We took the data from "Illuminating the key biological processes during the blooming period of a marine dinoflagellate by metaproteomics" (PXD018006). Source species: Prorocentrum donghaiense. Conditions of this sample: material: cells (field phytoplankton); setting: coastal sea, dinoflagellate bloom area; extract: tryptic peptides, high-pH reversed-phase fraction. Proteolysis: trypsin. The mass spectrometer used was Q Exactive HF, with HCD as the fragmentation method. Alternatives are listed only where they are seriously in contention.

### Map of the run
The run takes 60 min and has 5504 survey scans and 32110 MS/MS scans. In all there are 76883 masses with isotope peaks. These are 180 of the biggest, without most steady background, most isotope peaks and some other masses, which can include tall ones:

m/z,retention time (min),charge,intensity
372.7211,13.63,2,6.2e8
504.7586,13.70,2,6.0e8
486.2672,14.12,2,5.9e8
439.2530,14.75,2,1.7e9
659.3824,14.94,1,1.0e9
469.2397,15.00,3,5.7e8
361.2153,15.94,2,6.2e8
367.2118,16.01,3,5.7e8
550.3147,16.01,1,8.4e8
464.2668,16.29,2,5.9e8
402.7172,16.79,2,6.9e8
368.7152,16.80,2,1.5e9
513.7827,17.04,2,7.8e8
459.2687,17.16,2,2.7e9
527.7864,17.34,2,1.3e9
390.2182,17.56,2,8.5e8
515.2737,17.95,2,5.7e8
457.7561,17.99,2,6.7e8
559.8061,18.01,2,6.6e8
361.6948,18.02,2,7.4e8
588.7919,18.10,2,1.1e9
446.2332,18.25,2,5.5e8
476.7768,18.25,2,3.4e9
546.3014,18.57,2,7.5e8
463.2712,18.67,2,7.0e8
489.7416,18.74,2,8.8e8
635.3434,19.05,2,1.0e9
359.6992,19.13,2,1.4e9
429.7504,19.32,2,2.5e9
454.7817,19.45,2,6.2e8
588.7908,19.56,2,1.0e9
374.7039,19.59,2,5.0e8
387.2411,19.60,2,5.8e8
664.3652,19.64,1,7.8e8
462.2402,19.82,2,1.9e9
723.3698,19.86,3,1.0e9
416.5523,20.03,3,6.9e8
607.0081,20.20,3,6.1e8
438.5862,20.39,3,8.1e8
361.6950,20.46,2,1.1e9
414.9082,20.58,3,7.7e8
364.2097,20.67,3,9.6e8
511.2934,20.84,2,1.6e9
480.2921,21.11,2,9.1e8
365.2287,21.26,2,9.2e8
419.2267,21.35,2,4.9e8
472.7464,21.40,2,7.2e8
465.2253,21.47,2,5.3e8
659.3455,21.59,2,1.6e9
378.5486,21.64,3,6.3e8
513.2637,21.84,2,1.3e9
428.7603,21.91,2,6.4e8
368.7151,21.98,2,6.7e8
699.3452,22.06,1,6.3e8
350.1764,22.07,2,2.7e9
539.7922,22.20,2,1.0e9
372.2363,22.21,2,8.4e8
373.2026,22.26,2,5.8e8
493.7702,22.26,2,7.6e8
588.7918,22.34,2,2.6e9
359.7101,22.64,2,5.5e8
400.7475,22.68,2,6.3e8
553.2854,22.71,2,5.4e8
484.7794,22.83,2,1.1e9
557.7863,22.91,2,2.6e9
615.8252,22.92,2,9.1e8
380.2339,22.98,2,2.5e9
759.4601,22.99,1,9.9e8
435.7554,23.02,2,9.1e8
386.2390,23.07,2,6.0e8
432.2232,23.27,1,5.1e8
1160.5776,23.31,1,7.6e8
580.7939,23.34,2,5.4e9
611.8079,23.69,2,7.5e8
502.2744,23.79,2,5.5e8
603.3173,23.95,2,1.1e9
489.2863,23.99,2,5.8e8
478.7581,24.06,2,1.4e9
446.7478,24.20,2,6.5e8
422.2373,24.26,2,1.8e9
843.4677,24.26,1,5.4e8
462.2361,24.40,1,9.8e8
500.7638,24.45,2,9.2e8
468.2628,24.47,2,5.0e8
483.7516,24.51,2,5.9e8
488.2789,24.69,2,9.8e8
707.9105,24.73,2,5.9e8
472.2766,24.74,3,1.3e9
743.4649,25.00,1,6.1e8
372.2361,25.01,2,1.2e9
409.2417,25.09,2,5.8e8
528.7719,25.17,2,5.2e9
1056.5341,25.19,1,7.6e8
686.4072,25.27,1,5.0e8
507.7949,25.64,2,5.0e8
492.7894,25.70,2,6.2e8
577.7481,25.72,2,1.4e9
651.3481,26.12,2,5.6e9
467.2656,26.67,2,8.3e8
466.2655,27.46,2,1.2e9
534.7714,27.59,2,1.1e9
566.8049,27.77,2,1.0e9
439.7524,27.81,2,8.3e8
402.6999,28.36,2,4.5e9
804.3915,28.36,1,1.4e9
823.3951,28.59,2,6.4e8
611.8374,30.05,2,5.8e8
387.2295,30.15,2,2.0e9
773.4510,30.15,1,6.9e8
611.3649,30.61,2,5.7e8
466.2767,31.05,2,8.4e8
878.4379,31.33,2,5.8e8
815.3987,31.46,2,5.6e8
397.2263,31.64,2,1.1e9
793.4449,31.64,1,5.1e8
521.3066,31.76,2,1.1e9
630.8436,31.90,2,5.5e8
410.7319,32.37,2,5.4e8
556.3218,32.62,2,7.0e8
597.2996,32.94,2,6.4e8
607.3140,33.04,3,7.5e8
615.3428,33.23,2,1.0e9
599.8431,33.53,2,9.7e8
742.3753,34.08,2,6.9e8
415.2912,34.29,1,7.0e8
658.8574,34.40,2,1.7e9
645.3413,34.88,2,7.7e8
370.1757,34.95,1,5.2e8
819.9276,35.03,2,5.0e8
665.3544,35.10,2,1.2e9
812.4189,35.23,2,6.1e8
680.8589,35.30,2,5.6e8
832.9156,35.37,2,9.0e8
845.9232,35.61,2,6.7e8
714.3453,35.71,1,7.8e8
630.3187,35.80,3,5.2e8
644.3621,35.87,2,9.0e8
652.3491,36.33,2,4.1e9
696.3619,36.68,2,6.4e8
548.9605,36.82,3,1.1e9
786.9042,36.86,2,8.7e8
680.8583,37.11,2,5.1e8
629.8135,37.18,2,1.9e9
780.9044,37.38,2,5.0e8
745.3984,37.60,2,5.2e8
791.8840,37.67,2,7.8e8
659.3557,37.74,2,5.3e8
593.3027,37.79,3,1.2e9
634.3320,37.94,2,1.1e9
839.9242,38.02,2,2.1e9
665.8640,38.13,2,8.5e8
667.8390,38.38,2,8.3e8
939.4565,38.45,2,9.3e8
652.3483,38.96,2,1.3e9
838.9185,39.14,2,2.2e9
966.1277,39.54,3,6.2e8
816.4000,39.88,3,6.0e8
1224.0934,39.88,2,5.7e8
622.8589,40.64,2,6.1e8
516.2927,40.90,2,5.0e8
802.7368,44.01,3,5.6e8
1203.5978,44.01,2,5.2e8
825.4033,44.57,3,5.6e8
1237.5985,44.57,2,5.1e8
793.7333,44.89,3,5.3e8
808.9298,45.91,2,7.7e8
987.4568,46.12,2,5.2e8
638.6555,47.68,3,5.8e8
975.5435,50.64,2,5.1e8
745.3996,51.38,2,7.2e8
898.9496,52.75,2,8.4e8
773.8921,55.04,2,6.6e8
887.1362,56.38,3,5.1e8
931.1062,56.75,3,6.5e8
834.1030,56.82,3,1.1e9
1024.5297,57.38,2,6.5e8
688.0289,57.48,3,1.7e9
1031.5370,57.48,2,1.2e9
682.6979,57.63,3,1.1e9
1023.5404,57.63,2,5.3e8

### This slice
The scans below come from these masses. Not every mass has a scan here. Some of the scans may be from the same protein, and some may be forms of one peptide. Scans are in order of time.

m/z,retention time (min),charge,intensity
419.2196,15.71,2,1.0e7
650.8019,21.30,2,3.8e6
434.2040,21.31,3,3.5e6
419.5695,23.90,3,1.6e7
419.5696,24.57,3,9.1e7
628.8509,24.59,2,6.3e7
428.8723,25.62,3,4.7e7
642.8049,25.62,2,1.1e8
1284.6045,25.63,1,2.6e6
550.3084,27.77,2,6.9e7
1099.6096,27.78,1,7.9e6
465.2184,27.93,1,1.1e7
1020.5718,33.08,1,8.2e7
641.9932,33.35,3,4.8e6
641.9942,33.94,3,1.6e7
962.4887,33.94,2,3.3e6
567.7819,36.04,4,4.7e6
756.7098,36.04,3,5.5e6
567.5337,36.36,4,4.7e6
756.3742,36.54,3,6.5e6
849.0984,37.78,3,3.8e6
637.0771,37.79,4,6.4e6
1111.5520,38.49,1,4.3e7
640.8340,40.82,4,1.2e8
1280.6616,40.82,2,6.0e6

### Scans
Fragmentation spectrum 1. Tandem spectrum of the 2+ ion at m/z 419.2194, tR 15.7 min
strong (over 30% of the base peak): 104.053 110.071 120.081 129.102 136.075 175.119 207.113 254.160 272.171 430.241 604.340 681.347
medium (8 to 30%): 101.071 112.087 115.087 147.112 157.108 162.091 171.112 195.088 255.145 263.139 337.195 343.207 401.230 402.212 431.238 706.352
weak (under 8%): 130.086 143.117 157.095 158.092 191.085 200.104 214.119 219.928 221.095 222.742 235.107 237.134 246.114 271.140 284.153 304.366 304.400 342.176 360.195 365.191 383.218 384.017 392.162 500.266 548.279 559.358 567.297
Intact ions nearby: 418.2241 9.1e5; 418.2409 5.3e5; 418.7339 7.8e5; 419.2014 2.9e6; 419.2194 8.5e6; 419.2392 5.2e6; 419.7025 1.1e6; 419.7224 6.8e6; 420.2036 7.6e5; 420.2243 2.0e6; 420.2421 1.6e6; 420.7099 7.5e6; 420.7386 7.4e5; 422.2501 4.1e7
Rank 1: [Carbamyl]-LGGHSAPR
P(correct): 0.90
Peak annotations:
y(1): 175.119
y(2): 272.171
y(3): 343.207
y(4): 430.241
y(5): 567.297
y(5)++: 284.153
y(7): 681.347
b(1): 157.095
b(2): 214.119
b(3): 271.140
y(1)-H2O: 157.108
y(1)-NH3: 158.092
y(2)-H2O: 254.160
y(2)-NH3: 255.145
y(4)-NH3++: 207.113
a(1): 129.102
int. GH: 195.088
imm H: 110.071
imm R-NH3: 112.087

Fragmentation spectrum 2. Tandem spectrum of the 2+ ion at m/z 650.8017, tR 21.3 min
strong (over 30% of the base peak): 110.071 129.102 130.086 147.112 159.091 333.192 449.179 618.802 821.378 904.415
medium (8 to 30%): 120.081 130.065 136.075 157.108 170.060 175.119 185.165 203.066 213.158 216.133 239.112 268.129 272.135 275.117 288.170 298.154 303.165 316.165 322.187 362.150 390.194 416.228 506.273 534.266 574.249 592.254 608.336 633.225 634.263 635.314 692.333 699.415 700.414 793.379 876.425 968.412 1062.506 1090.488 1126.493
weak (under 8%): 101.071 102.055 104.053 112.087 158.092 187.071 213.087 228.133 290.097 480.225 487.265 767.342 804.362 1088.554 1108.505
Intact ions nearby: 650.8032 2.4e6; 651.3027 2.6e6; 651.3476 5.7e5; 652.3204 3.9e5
Rank 1: RDYVTGEM[Oxidation]WK
P(correct): 0.99
Peak annotations:
y(1): 147.112
y(2): 333.192
y(3): 480.225
y(6): 767.342
b(2): 272.135
b(4): 534.266
b(5): 635.314
b(6): 692.333
b(7): 821.378
b(8): 968.412
y(1)-H2O: 129.102
y(1)-NH3: 130.086
y(2)-NH3: 316.165
y(3)-CH4SO: 416.228
y(9)-H2O: 1126.493
b(8)-CH4SO: 904.415
b(9)-CH4SO: 1090.488
a(4): 506.273
a(7): 793.379
parent-CH4SO++: 618.802
int. GE: 187.071
imm E: 102.055
imm M: 104.053
imm R-NH3: 112.087
imm Y: 136.075
imm W: 159.091

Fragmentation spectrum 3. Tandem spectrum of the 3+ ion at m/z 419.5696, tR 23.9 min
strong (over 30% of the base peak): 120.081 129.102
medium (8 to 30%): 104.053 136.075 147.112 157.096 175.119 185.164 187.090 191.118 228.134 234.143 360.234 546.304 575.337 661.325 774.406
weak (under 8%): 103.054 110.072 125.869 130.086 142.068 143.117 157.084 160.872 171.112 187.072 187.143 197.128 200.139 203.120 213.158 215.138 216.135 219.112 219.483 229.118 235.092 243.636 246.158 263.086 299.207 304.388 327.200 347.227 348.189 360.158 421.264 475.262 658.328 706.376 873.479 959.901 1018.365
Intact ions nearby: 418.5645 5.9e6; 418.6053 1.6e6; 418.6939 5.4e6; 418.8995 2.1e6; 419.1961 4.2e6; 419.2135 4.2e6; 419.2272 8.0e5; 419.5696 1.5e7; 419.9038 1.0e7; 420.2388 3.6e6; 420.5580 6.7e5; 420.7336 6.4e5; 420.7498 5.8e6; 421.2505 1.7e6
Rank 1: GVGGLVLDAN[Deamidated]GKR
P(correct): 0.99
Peak annotations:
y(1): 175.119
y(3): 360.234
y(4): 475.262
y(5): 546.304
y(6): 661.325
y(7): 774.406
y(8): 873.479
b(2): 157.096
a(2): 129.102
int. GL-CO: 143.117
int. GL: 171.112
int. LV-CO: 185.164
int. DA: 187.072
int. LV: 213.158
int. GGL: 228.134
int. LD: 229.118
int. VGGL: 327.200

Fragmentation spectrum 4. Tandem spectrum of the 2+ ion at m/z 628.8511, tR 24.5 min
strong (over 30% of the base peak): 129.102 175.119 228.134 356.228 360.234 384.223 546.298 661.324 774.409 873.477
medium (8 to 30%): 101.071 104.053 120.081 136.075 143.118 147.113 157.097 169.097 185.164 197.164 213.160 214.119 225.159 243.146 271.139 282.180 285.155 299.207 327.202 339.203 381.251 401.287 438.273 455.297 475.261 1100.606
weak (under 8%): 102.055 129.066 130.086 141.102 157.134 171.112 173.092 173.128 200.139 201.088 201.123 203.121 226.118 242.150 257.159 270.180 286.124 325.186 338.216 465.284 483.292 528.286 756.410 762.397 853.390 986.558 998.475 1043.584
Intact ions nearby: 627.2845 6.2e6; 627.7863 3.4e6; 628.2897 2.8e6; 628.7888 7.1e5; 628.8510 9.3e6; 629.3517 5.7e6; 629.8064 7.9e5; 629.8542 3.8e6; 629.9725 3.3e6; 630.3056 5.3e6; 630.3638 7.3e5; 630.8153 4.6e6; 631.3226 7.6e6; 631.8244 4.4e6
The same neutral mass as scan 3, in a different charge state. Shared peaks include that scan's b(2), y(1), y(3), y(4), y(5), y(6), y(7) and y(8).
Rank 1: GVGGLVLDAN[Deamidated]GKR
P(correct): 0.99
Peak annotations:
y(1): 175.119
y(3): 360.234
y(4): 475.261
y(5): 546.298
y(6): 661.324
y(7): 774.409
y(8): 873.477
y(9): 986.558
y(10): 1043.584
y(11): 1100.606
b(2): 157.097
b(3): 214.119
b(4): 271.139
b(5): 384.223
b(6): 483.292
b(6)-H2O: 465.284
a(2): 129.102
a(4): 243.146
a(5): 356.228
a(6): 455.297
int. GL-CO: 143.118
int. GL: 171.112
int. LV-CO: 185.164
int. LV: 213.160
int. GGL: 228.134
int. GLV: 270.180
int. VGGL: 327.202

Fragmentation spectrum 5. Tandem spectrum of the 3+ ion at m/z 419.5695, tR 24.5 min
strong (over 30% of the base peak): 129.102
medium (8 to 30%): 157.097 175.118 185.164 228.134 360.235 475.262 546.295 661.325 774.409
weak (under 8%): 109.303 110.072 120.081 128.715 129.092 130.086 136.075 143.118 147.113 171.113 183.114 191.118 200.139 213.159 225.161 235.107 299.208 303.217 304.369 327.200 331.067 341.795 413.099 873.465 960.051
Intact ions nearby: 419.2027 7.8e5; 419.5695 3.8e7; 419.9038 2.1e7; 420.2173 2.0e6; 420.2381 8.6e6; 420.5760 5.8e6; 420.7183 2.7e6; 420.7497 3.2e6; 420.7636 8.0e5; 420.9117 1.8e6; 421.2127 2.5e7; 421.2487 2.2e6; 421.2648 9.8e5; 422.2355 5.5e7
The same precursor as scan 3. Shared peaks include scan 3's b(2), y(1), y(3), y(4), y(5), y(6) and y(7).
Rank 1: GVGGLVLDAN[Deamidated]GKR
P(correct): 0.99
Peak annotations:
y(1): 175.118
y(2): 303.217
y(3): 360.235
y(4): 475.262
y(5): 546.295
y(6): 661.325
y(7): 774.409
b(2): 157.097
a(2): 129.102
int. GL-CO: 143.118
int. GL: 171.113
int. LV-CO: 185.164
int. LV: 213.159
int. GGL: 228.134
int. VGGL: 327.200

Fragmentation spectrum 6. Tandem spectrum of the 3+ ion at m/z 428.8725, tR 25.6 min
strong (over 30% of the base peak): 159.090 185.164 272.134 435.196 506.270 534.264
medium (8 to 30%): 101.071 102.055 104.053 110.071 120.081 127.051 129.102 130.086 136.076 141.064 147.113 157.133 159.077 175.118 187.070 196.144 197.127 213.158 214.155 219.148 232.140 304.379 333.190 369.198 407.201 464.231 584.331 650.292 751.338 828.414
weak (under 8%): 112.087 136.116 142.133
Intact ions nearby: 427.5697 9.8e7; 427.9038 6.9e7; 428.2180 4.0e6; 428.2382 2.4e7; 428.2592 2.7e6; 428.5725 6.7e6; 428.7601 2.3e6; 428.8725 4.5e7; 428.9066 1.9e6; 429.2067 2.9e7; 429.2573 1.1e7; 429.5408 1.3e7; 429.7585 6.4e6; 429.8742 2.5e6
Relative to scan 2, this peptide measures about 15.99 Da lighter. Shared peaks include scan 2's b(2), b(4), y(1) and y(2). Shifted by that mass: scan 2's y(3) to 464.231, y(6) to 751.338.
Rank 1: RDYVTGEMWK
P(correct): 0.99
Peak annotations:
y(1): 147.113
y(2): 333.190
y(3): 464.231
y(5): 650.292
y(6): 751.338
b(2): 272.134
b(3): 435.196
b(4): 534.264
y(1)-H2O: 129.102
y(1)-NH3: 130.086
a(3): 407.201
a(4): 506.270
int. TG-H2O: 141.064
int. TG: 159.077
int. GE: 187.070
imm E: 102.055
imm M: 104.053
imm R-NH3: 112.087
imm Y: 136.076
imm W: 159.090

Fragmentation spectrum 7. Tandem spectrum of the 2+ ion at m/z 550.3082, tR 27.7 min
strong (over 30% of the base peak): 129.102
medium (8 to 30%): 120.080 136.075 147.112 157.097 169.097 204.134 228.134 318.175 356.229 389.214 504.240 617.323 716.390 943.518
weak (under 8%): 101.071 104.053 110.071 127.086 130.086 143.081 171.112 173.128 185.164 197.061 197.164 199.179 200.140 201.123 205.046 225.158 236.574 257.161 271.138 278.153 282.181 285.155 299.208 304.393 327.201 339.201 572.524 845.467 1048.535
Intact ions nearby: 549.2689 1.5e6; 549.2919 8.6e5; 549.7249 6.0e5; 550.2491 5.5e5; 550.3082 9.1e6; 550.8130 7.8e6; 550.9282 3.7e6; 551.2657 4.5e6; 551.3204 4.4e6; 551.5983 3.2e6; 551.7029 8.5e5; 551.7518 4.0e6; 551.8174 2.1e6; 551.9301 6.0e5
Against scan 5, the neutral mass is about 157.08 Da lighter. Recurring here: that scan's b(2). Shifted by that mass: scan 5's y(4) to 318.175 (y(3) here), y(5) to 389.214 (y(4) here), y(6) to 504.240 (y(5) here), y(7) to 617.323 (y(6) here).
Rank 1: GVGGLVLDANGK
P(correct): 0.99
Peak annotations:
y(1): 147.112
y(2): 204.134
y(3): 318.175
y(4): 389.214
y(5): 504.240
y(6): 617.323
y(7): 716.390
y(10): 943.518
b(2): 157.097
b(4): 271.138
y(1)-NH3: 130.086
a(2): 129.102
int. GL: 171.112
int. GGL: 228.134
int. VGGL: 327.201

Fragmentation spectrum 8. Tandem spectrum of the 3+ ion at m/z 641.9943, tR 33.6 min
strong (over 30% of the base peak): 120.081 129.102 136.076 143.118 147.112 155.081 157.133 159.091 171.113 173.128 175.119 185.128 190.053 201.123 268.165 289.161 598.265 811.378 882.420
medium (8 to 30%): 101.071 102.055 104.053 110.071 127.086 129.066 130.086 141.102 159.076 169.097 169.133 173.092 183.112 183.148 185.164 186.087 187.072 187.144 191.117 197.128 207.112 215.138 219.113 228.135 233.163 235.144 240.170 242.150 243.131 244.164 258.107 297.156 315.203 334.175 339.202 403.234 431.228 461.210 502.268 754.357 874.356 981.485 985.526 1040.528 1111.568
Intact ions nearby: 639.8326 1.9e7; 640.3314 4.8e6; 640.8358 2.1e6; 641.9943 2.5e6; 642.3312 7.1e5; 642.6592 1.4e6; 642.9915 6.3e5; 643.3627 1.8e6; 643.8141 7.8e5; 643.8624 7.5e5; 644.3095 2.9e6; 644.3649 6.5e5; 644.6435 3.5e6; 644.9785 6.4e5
Rank 1: AIPGLYAAGEVAGGVHGN[Deamidated]NR
P(correct): 0.90
Other possibilities: AIPGLYAAGEVAGGVHGNN[Deamidated]R (prob. 0.10)
Positional isomers that this scan does not fully resolve.
Peak annotations (best match):
y(1): 175.119
y(2): 289.161
y(4): 461.210
y(5): 598.265
y(7): 754.357
y(8): 811.378
y(9): 882.420
y(10): 981.485
b(2): 185.128
b(4): 339.202
a(2): 157.133
int. AGG: 186.087
int. VAG: 228.135
int. AGE: 258.107
int. IPG: 268.165
int. GLY: 334.175
int. PGLY: 431.228
int. PGLYA: 502.268
imm E: 102.055
imm H: 110.071
imm Y: 136.076

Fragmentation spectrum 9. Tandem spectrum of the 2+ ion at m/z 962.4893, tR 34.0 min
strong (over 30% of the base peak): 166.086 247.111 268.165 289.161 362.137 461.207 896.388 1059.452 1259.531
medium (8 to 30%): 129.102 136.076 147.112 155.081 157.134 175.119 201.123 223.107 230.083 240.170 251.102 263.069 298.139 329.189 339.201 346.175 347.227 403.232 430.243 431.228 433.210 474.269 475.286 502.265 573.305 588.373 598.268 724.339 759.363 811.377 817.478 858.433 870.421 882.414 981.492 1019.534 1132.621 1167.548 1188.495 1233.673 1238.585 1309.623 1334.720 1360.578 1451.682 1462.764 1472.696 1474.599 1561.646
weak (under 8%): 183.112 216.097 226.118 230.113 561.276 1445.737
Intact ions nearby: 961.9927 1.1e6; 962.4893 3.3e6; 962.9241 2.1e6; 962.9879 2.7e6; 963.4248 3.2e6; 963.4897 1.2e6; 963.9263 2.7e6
Same neutral mass as scan 8, in a different charge state and at about the same time. Recurring here: scan 8's b(4), y(1), y(2), y(4), y(5), y(8), y(9) and y(10).
Rank 1: AIPGLYAAGEVAGGVHGN[Deamidated]NR
P(correct): 0.95
Peak annotations:
y(1): 175.119
y(2): 289.161
y(4): 461.207
y(5): 598.268
y(8): 811.377
y(9): 882.414
y(10): 981.492
y(12): 1167.548
y(13): 1238.585
y(14): 1309.623
y(15): 1472.696
y(18)++: 870.421
b(4): 339.201
b(16)-H2O: 1445.737
a(2): 157.134
int. IPG: 268.165
int. PGLY: 431.228
int. PGLYA: 502.265
int. PGLYAA: 573.305
imm Y: 136.076

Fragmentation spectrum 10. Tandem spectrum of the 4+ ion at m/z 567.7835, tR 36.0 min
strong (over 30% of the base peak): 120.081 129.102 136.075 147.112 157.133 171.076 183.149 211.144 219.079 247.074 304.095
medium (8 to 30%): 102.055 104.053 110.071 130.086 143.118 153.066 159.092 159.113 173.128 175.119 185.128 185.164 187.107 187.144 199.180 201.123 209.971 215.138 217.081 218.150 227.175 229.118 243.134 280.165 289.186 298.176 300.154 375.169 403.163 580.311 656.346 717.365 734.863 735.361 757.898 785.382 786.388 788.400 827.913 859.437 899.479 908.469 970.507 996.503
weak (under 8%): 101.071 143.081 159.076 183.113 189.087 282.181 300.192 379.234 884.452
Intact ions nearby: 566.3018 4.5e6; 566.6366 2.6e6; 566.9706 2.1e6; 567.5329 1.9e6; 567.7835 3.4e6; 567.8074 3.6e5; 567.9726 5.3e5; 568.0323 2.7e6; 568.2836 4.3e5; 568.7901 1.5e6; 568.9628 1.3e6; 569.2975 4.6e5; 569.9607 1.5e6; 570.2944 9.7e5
Rank 1: DMGVPLSVLEQ[Deamidated]THAAHYQAAK selected as M+1
P(correct): 0.90
Peak annotations:
y(1): 147.112
y(2): 218.150
y(3): 289.186
y(5): 580.311
y(6): 717.365
y(7): 788.400
y(8): 859.437
y(9): 996.503
y(13)++: 734.863
y(15)++: 827.913
y(16)++: 884.452
b(2): 247.074
b(3): 304.095
b(4): 403.163
y(1)-H2O: 129.102
y(1)-NH3: 130.086
y(2)-NH3: 201.123
a(2): 219.079
a(4): 375.169
int. PLS-H2O: 280.165
int. LSV-H2O: 282.181
int. PLS: 298.176
int. LSV: 300.192
imm Q: 101.071
imm E: 102.055
imm M: 104.053
imm H: 110.071
imm Y: 136.075
y(13)++ 13C: 735.361

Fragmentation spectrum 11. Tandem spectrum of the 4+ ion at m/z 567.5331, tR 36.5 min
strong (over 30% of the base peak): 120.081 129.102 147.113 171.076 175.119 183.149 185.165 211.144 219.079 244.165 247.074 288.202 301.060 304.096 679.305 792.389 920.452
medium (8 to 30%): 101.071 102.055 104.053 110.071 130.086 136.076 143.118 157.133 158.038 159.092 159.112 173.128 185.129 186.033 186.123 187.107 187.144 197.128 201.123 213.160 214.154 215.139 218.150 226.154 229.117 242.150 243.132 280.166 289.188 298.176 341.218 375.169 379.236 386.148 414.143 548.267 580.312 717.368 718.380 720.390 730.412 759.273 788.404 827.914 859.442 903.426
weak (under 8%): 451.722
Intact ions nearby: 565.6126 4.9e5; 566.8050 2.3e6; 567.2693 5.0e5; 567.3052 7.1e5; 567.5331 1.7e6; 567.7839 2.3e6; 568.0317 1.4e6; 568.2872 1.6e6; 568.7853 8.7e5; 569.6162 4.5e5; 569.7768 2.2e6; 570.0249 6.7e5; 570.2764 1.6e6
Rank 1: DMGVPLSVLEQ[Deamidated]THAAHYQAAK
P(correct): 0.85
Peak annotations:
y(1): 147.113
y(2): 218.150
y(3): 289.188
y(5): 580.312
y(6): 717.368
y(7): 788.404
y(8): 859.442
y(15)++: 827.914
b(2): 247.074
b(3): 304.096
y(1)-H2O: 129.102
y(1)-NH3: 130.086
y(2)-NH3: 201.123
a(2): 219.079
int. PLS-H2O: 280.166
int. PLS: 298.176
imm Q: 101.071
imm E: 102.055
imm M: 104.053
imm H: 110.071
imm Y: 136.076

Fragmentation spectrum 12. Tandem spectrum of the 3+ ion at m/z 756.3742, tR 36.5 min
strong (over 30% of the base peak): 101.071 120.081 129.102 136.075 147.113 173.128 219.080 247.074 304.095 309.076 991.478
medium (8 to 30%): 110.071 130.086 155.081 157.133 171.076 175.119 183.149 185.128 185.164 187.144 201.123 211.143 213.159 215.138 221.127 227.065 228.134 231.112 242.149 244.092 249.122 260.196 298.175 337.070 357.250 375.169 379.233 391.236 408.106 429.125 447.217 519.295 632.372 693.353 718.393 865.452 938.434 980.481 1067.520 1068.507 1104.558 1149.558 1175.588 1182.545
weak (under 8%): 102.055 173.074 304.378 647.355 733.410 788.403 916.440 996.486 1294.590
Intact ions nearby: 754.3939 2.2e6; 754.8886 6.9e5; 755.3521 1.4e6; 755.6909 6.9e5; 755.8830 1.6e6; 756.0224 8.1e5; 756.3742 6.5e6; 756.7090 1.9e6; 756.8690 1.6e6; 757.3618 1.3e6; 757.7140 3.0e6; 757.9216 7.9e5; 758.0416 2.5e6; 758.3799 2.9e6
The same neutral mass as scan 11, at another charge and at about the same time. Recurring here: scan 11's b(2), b(3), y(1) and y(7).
Rank 1: DMGVPLSVLEQ[Deamidated]THAAHYQAAK
P(correct): 0.50
Other possibilities: DMGVPLSVLEQTHAAHYQAAK selected as M+1 (prob. 0.10)
Deamidation and a 13C precursor both add about 1 Da.
Peak annotations (best match):
y(1): 147.113
y(7): 788.403
b(2): 247.074
b(3): 304.095
y(1)-H2O: 129.102
y(1)-NH3: 130.086
y(2)-NH3: 201.123
a(2): 219.080
int. PLS: 298.175
imm Q: 101.071
imm E: 102.055
imm H: 110.071
imm Y: 136.075

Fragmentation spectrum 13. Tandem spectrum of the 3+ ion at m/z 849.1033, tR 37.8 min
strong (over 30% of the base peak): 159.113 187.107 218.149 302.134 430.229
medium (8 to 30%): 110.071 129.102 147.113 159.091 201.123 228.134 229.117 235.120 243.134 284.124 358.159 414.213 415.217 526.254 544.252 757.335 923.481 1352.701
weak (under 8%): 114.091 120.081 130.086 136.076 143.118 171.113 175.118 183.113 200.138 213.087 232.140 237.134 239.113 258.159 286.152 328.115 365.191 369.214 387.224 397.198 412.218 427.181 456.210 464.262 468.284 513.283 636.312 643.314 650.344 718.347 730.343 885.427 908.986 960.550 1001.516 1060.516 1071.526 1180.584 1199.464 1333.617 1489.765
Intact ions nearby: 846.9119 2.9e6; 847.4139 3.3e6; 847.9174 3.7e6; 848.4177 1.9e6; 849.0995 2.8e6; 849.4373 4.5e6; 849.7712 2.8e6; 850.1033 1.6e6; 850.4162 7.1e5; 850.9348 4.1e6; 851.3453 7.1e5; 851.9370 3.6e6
Rank 1: SVDLEWVQVHPTGLVKPDDPDAK
P(correct): 0.99
Peak annotations:
y(1): 147.113
y(2): 218.149
y(4): 430.229
y(7): 757.335
y(8): 885.427
y(13): 1352.701
y(14): 1489.765
y(18)++: 1001.516
b(2): 187.107
b(3): 302.134
b(4): 415.217
b(6): 730.343
y(1)-H2O: 129.102
y(1)-NH3: 130.086
y(2)-H2O: 200.138
y(2)-NH3: 201.123
y(4)-H2O: 412.218
b(3)-H2O: 284.124
b(5)-H2O: 526.254
a(2): 159.113
a(4): 387.224
int. GL-CO: 143.118
int. GL: 171.113
int. PD: 213.087
int. VQ: 228.134
int. DL: 229.117
int. HP: 235.120
int. VH: 237.134
int. LE: 243.134
int. WV-CO: 258.159
int. WV: 286.152
int. PDD: 328.115
int. DLE: 358.159
int. QVH: 365.191
int. PTGL: 369.214
int. WVQ: 414.213
int. KPDD: 456.210
int. VQVH: 464.262
int. PTGLV: 468.284
int. WVQV: 513.283
imm H: 110.071
imm W: 159.091

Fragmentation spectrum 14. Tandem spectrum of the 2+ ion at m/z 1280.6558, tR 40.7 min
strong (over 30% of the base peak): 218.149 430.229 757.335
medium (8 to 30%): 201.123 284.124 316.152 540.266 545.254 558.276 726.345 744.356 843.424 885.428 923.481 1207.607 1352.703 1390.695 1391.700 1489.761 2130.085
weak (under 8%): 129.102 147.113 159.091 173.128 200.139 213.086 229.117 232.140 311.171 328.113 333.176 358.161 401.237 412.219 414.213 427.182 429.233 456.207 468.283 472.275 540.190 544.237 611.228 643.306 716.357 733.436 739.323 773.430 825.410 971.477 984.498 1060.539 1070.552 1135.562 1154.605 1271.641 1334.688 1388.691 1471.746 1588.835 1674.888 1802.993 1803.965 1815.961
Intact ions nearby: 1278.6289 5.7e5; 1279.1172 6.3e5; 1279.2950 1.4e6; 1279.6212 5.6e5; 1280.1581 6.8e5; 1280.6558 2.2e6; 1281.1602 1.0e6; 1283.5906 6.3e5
Rank 1: SIDLEWVQVHPTGLVKPDDPDAK selected as M+1
P(correct): 0.99
Peak annotations:
y(1): 147.113
y(2): 218.149
y(3): 333.176
y(4): 430.229
y(5): 545.254
y(7): 757.335
y(8): 885.428
y(9): 984.498
y(11): 1154.605
y(13): 1352.703
y(14): 1489.761
y(15): 1588.835
y(17): 1815.961
b(2): 201.123
b(3): 316.152
b(4): 429.233
b(5): 558.276
b(6): 744.356
b(7): 843.424
b(8): 971.477
b(9): 1070.552
b(10): 1207.607
b(15): 1674.888
b(16): 1802.993
b(19): 2130.085
y(1)-H2O: 129.102
y(2)-H2O: 200.139
y(4)-H2O: 412.219
y(7)-H2O: 739.323
y(13)-H2O: 1334.688
y(14)-H2O: 1471.746
b(5)-H2O: 540.266
b(6)-H2O: 726.345
b(7)-H2O: 825.410
b(12)-NH3: 1388.691
a(2): 173.128
a(4): 401.237
a(6): 716.357
parent-NH3++: 1271.641
int. PD: 213.086
int. ID: 229.117
int. PDA: 284.124
int. PDD: 328.113
int. DLE: 358.161
int. WVQ: 414.213
int. KPDD: 456.207
int. PTGLV: 468.283
int. PDDPD: 540.190
int. DLEW: 544.237
int. PDDPDA: 611.228
imm W: 159.091

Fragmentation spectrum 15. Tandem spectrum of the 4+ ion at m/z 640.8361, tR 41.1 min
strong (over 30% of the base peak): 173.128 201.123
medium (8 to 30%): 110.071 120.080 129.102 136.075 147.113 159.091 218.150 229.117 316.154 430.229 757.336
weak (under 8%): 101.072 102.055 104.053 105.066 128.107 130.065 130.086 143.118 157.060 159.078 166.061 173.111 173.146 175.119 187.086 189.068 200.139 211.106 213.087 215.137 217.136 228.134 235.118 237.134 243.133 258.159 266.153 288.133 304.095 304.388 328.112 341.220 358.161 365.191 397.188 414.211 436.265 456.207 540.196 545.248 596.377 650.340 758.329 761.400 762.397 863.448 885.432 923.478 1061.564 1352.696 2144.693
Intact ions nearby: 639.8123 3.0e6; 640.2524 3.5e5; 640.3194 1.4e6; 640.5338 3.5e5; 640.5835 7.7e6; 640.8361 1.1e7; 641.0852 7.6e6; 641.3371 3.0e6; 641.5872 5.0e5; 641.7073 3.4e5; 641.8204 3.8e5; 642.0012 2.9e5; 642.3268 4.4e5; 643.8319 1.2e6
Rank 1: SIDLEWVQVHPTGLVKPDDPDAK selected as M+1
P(correct): 0.90
Peak annotations:
y(1): 147.113
y(2): 218.150
y(4): 430.229
y(7): 757.336
y(8): 885.432
y(13): 1352.696
b(2): 201.123
b(3): 316.154
y(1)-H2O: 129.102
y(1)-NH3: 130.086
y(2)-H2O: 200.139
a(2): 173.128
int. TG: 159.078
int. PD: 213.087
int. LE-CO: 215.137
int. VQ: 228.134
int. ID: 229.117
int. HP: 235.118
int. VH: 237.134
int. LE: 243.133
int. PDD: 328.112
int. DLE: 358.161
int. QVH: 365.191
int. WVQ: 414.211
int. KPDD: 456.207
int. PDDPD: 540.196
int. PTGLVK: 596.377
imm Q: 101.072
imm E: 102.055
imm H: 110.071
imm W: 159.091

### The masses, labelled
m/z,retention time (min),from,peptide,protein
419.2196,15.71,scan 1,[Carbamyl]-LGGHSAPR,Cytochrome b5 heme-binding domain-containing protein (A0ABN9PSL7)
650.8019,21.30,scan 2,RDYVTGEM[Oxidation]WK,Cytochrome b5 heme-binding domain-containing protein (A0ABN9PSL7)
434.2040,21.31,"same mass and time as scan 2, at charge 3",RDYVTGEM[Oxidation]WK,Cytochrome b5 heme-binding domain-containing protein (A0ABN9PSL7)
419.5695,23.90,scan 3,GVGGLVLDAN[Deamidated]GKR,Cytochrome b5 heme-binding domain-containing protein (A0ABN9PSL7)
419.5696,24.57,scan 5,GVGGLVLDAN[Deamidated]GKR,Cytochrome b5 heme-binding domain-containing protein (A0ABN9PSL7)
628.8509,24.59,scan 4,GVGGLVLDAN[Deamidated]GKR,Cytochrome b5 heme-binding domain-containing protein (A0ABN9PSL7)
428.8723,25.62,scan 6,RDYVTGEMWK,Cytochrome b5 heme-binding domain-containing protein (A0ABN9PSL7)
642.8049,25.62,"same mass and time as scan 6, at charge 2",RDYVTGEMWK,Cytochrome b5 heme-binding domain-containing protein (A0ABN9PSL7)
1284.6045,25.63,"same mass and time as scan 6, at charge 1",RDYVTGEMWK,Cytochrome b5 heme-binding domain-containing protein (A0ABN9PSL7)
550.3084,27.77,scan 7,GVGGLVLDANGK,Cytochrome b5 heme-binding domain-containing protein (A0ABN9PSL7)
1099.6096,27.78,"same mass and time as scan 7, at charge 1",GVGGLVLDANGK,Cytochrome b5 heme-binding domain-containing protein (A0ABN9PSL7)
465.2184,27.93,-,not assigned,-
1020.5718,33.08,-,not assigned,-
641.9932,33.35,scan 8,AIPGLYAAGEVAGGVHGN[Deamidated]NR (site uncertain),Cytochrome b5 heme-binding domain-containing protein (A0ABN9PSL7)
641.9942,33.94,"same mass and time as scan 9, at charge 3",AIPGLYAAGEVAGGVHGN[Deamidated]NR,Cytochrome b5 heme-binding domain-containing protein (A0ABN9PSL7)
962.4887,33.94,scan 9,AIPGLYAAGEVAGGVHGN[Deamidated]NR,Cytochrome b5 heme-binding domain-containing protein (A0ABN9PSL7)
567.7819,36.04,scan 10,DMGVPLSVLEQ[Deamidated]THAAHYQAAK selected as M+1,Cytochrome b5 heme-binding domain-containing protein (A0ABN9PSL7)
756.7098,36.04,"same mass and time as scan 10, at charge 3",DMGVPLSVLEQ[Deamidated]THAAHYQAAK selected as M+1,Cytochrome b5 heme-binding domain-containing protein (A0ABN9PSL7)
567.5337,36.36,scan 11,DMGVPLSVLEQ[Deamidated]THAAHYQAAK,Cytochrome b5 heme-binding domain-containing protein (A0ABN9PSL7)
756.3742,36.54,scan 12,DMGVPLSVLEQ[Deamidated]THAAHYQAAK (uncertain),"Cytochrome b5 heme-binding domain-containing protein (A0ABN9PSL7), if the peptide is right"
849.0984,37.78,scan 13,SVDLEWVQVHPTGLVKPDDPDAK,a variant or close relative of Cytochrome b5 heme-binding domain-containing protein (A0ABN9PSL7)
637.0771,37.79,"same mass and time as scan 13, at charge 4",SVDLEWVQVHPTGLVKPDDPDAK,a variant or close relative of Cytochrome b5 heme-binding domain-containing protein (A0ABN9PSL7)
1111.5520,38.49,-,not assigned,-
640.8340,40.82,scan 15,SIDLEWVQVHPTGLVKPDDPDAK selected as M+1,Cytochrome b5 heme-binding domain-containing protein (A0ABN9PSL7)
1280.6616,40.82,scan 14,SIDLEWVQVHPTGLVKPDDPDAK selected as M+1,Cytochrome b5 heme-binding domain-containing protein (A0ABN9PSL7)

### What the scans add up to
- Scans 1, 2, 3, 4, 5, 6, 7, 8, 9, 10, 11, 13, 14 and 15: 8 peptides of Cytochrome b5 heme-binding domain-containing protein (PCOR1329_LOCUS5604, A0ABN9PSL7, Prorocentrum cordatum) or of its close relatives. Scan 12 may belong here too.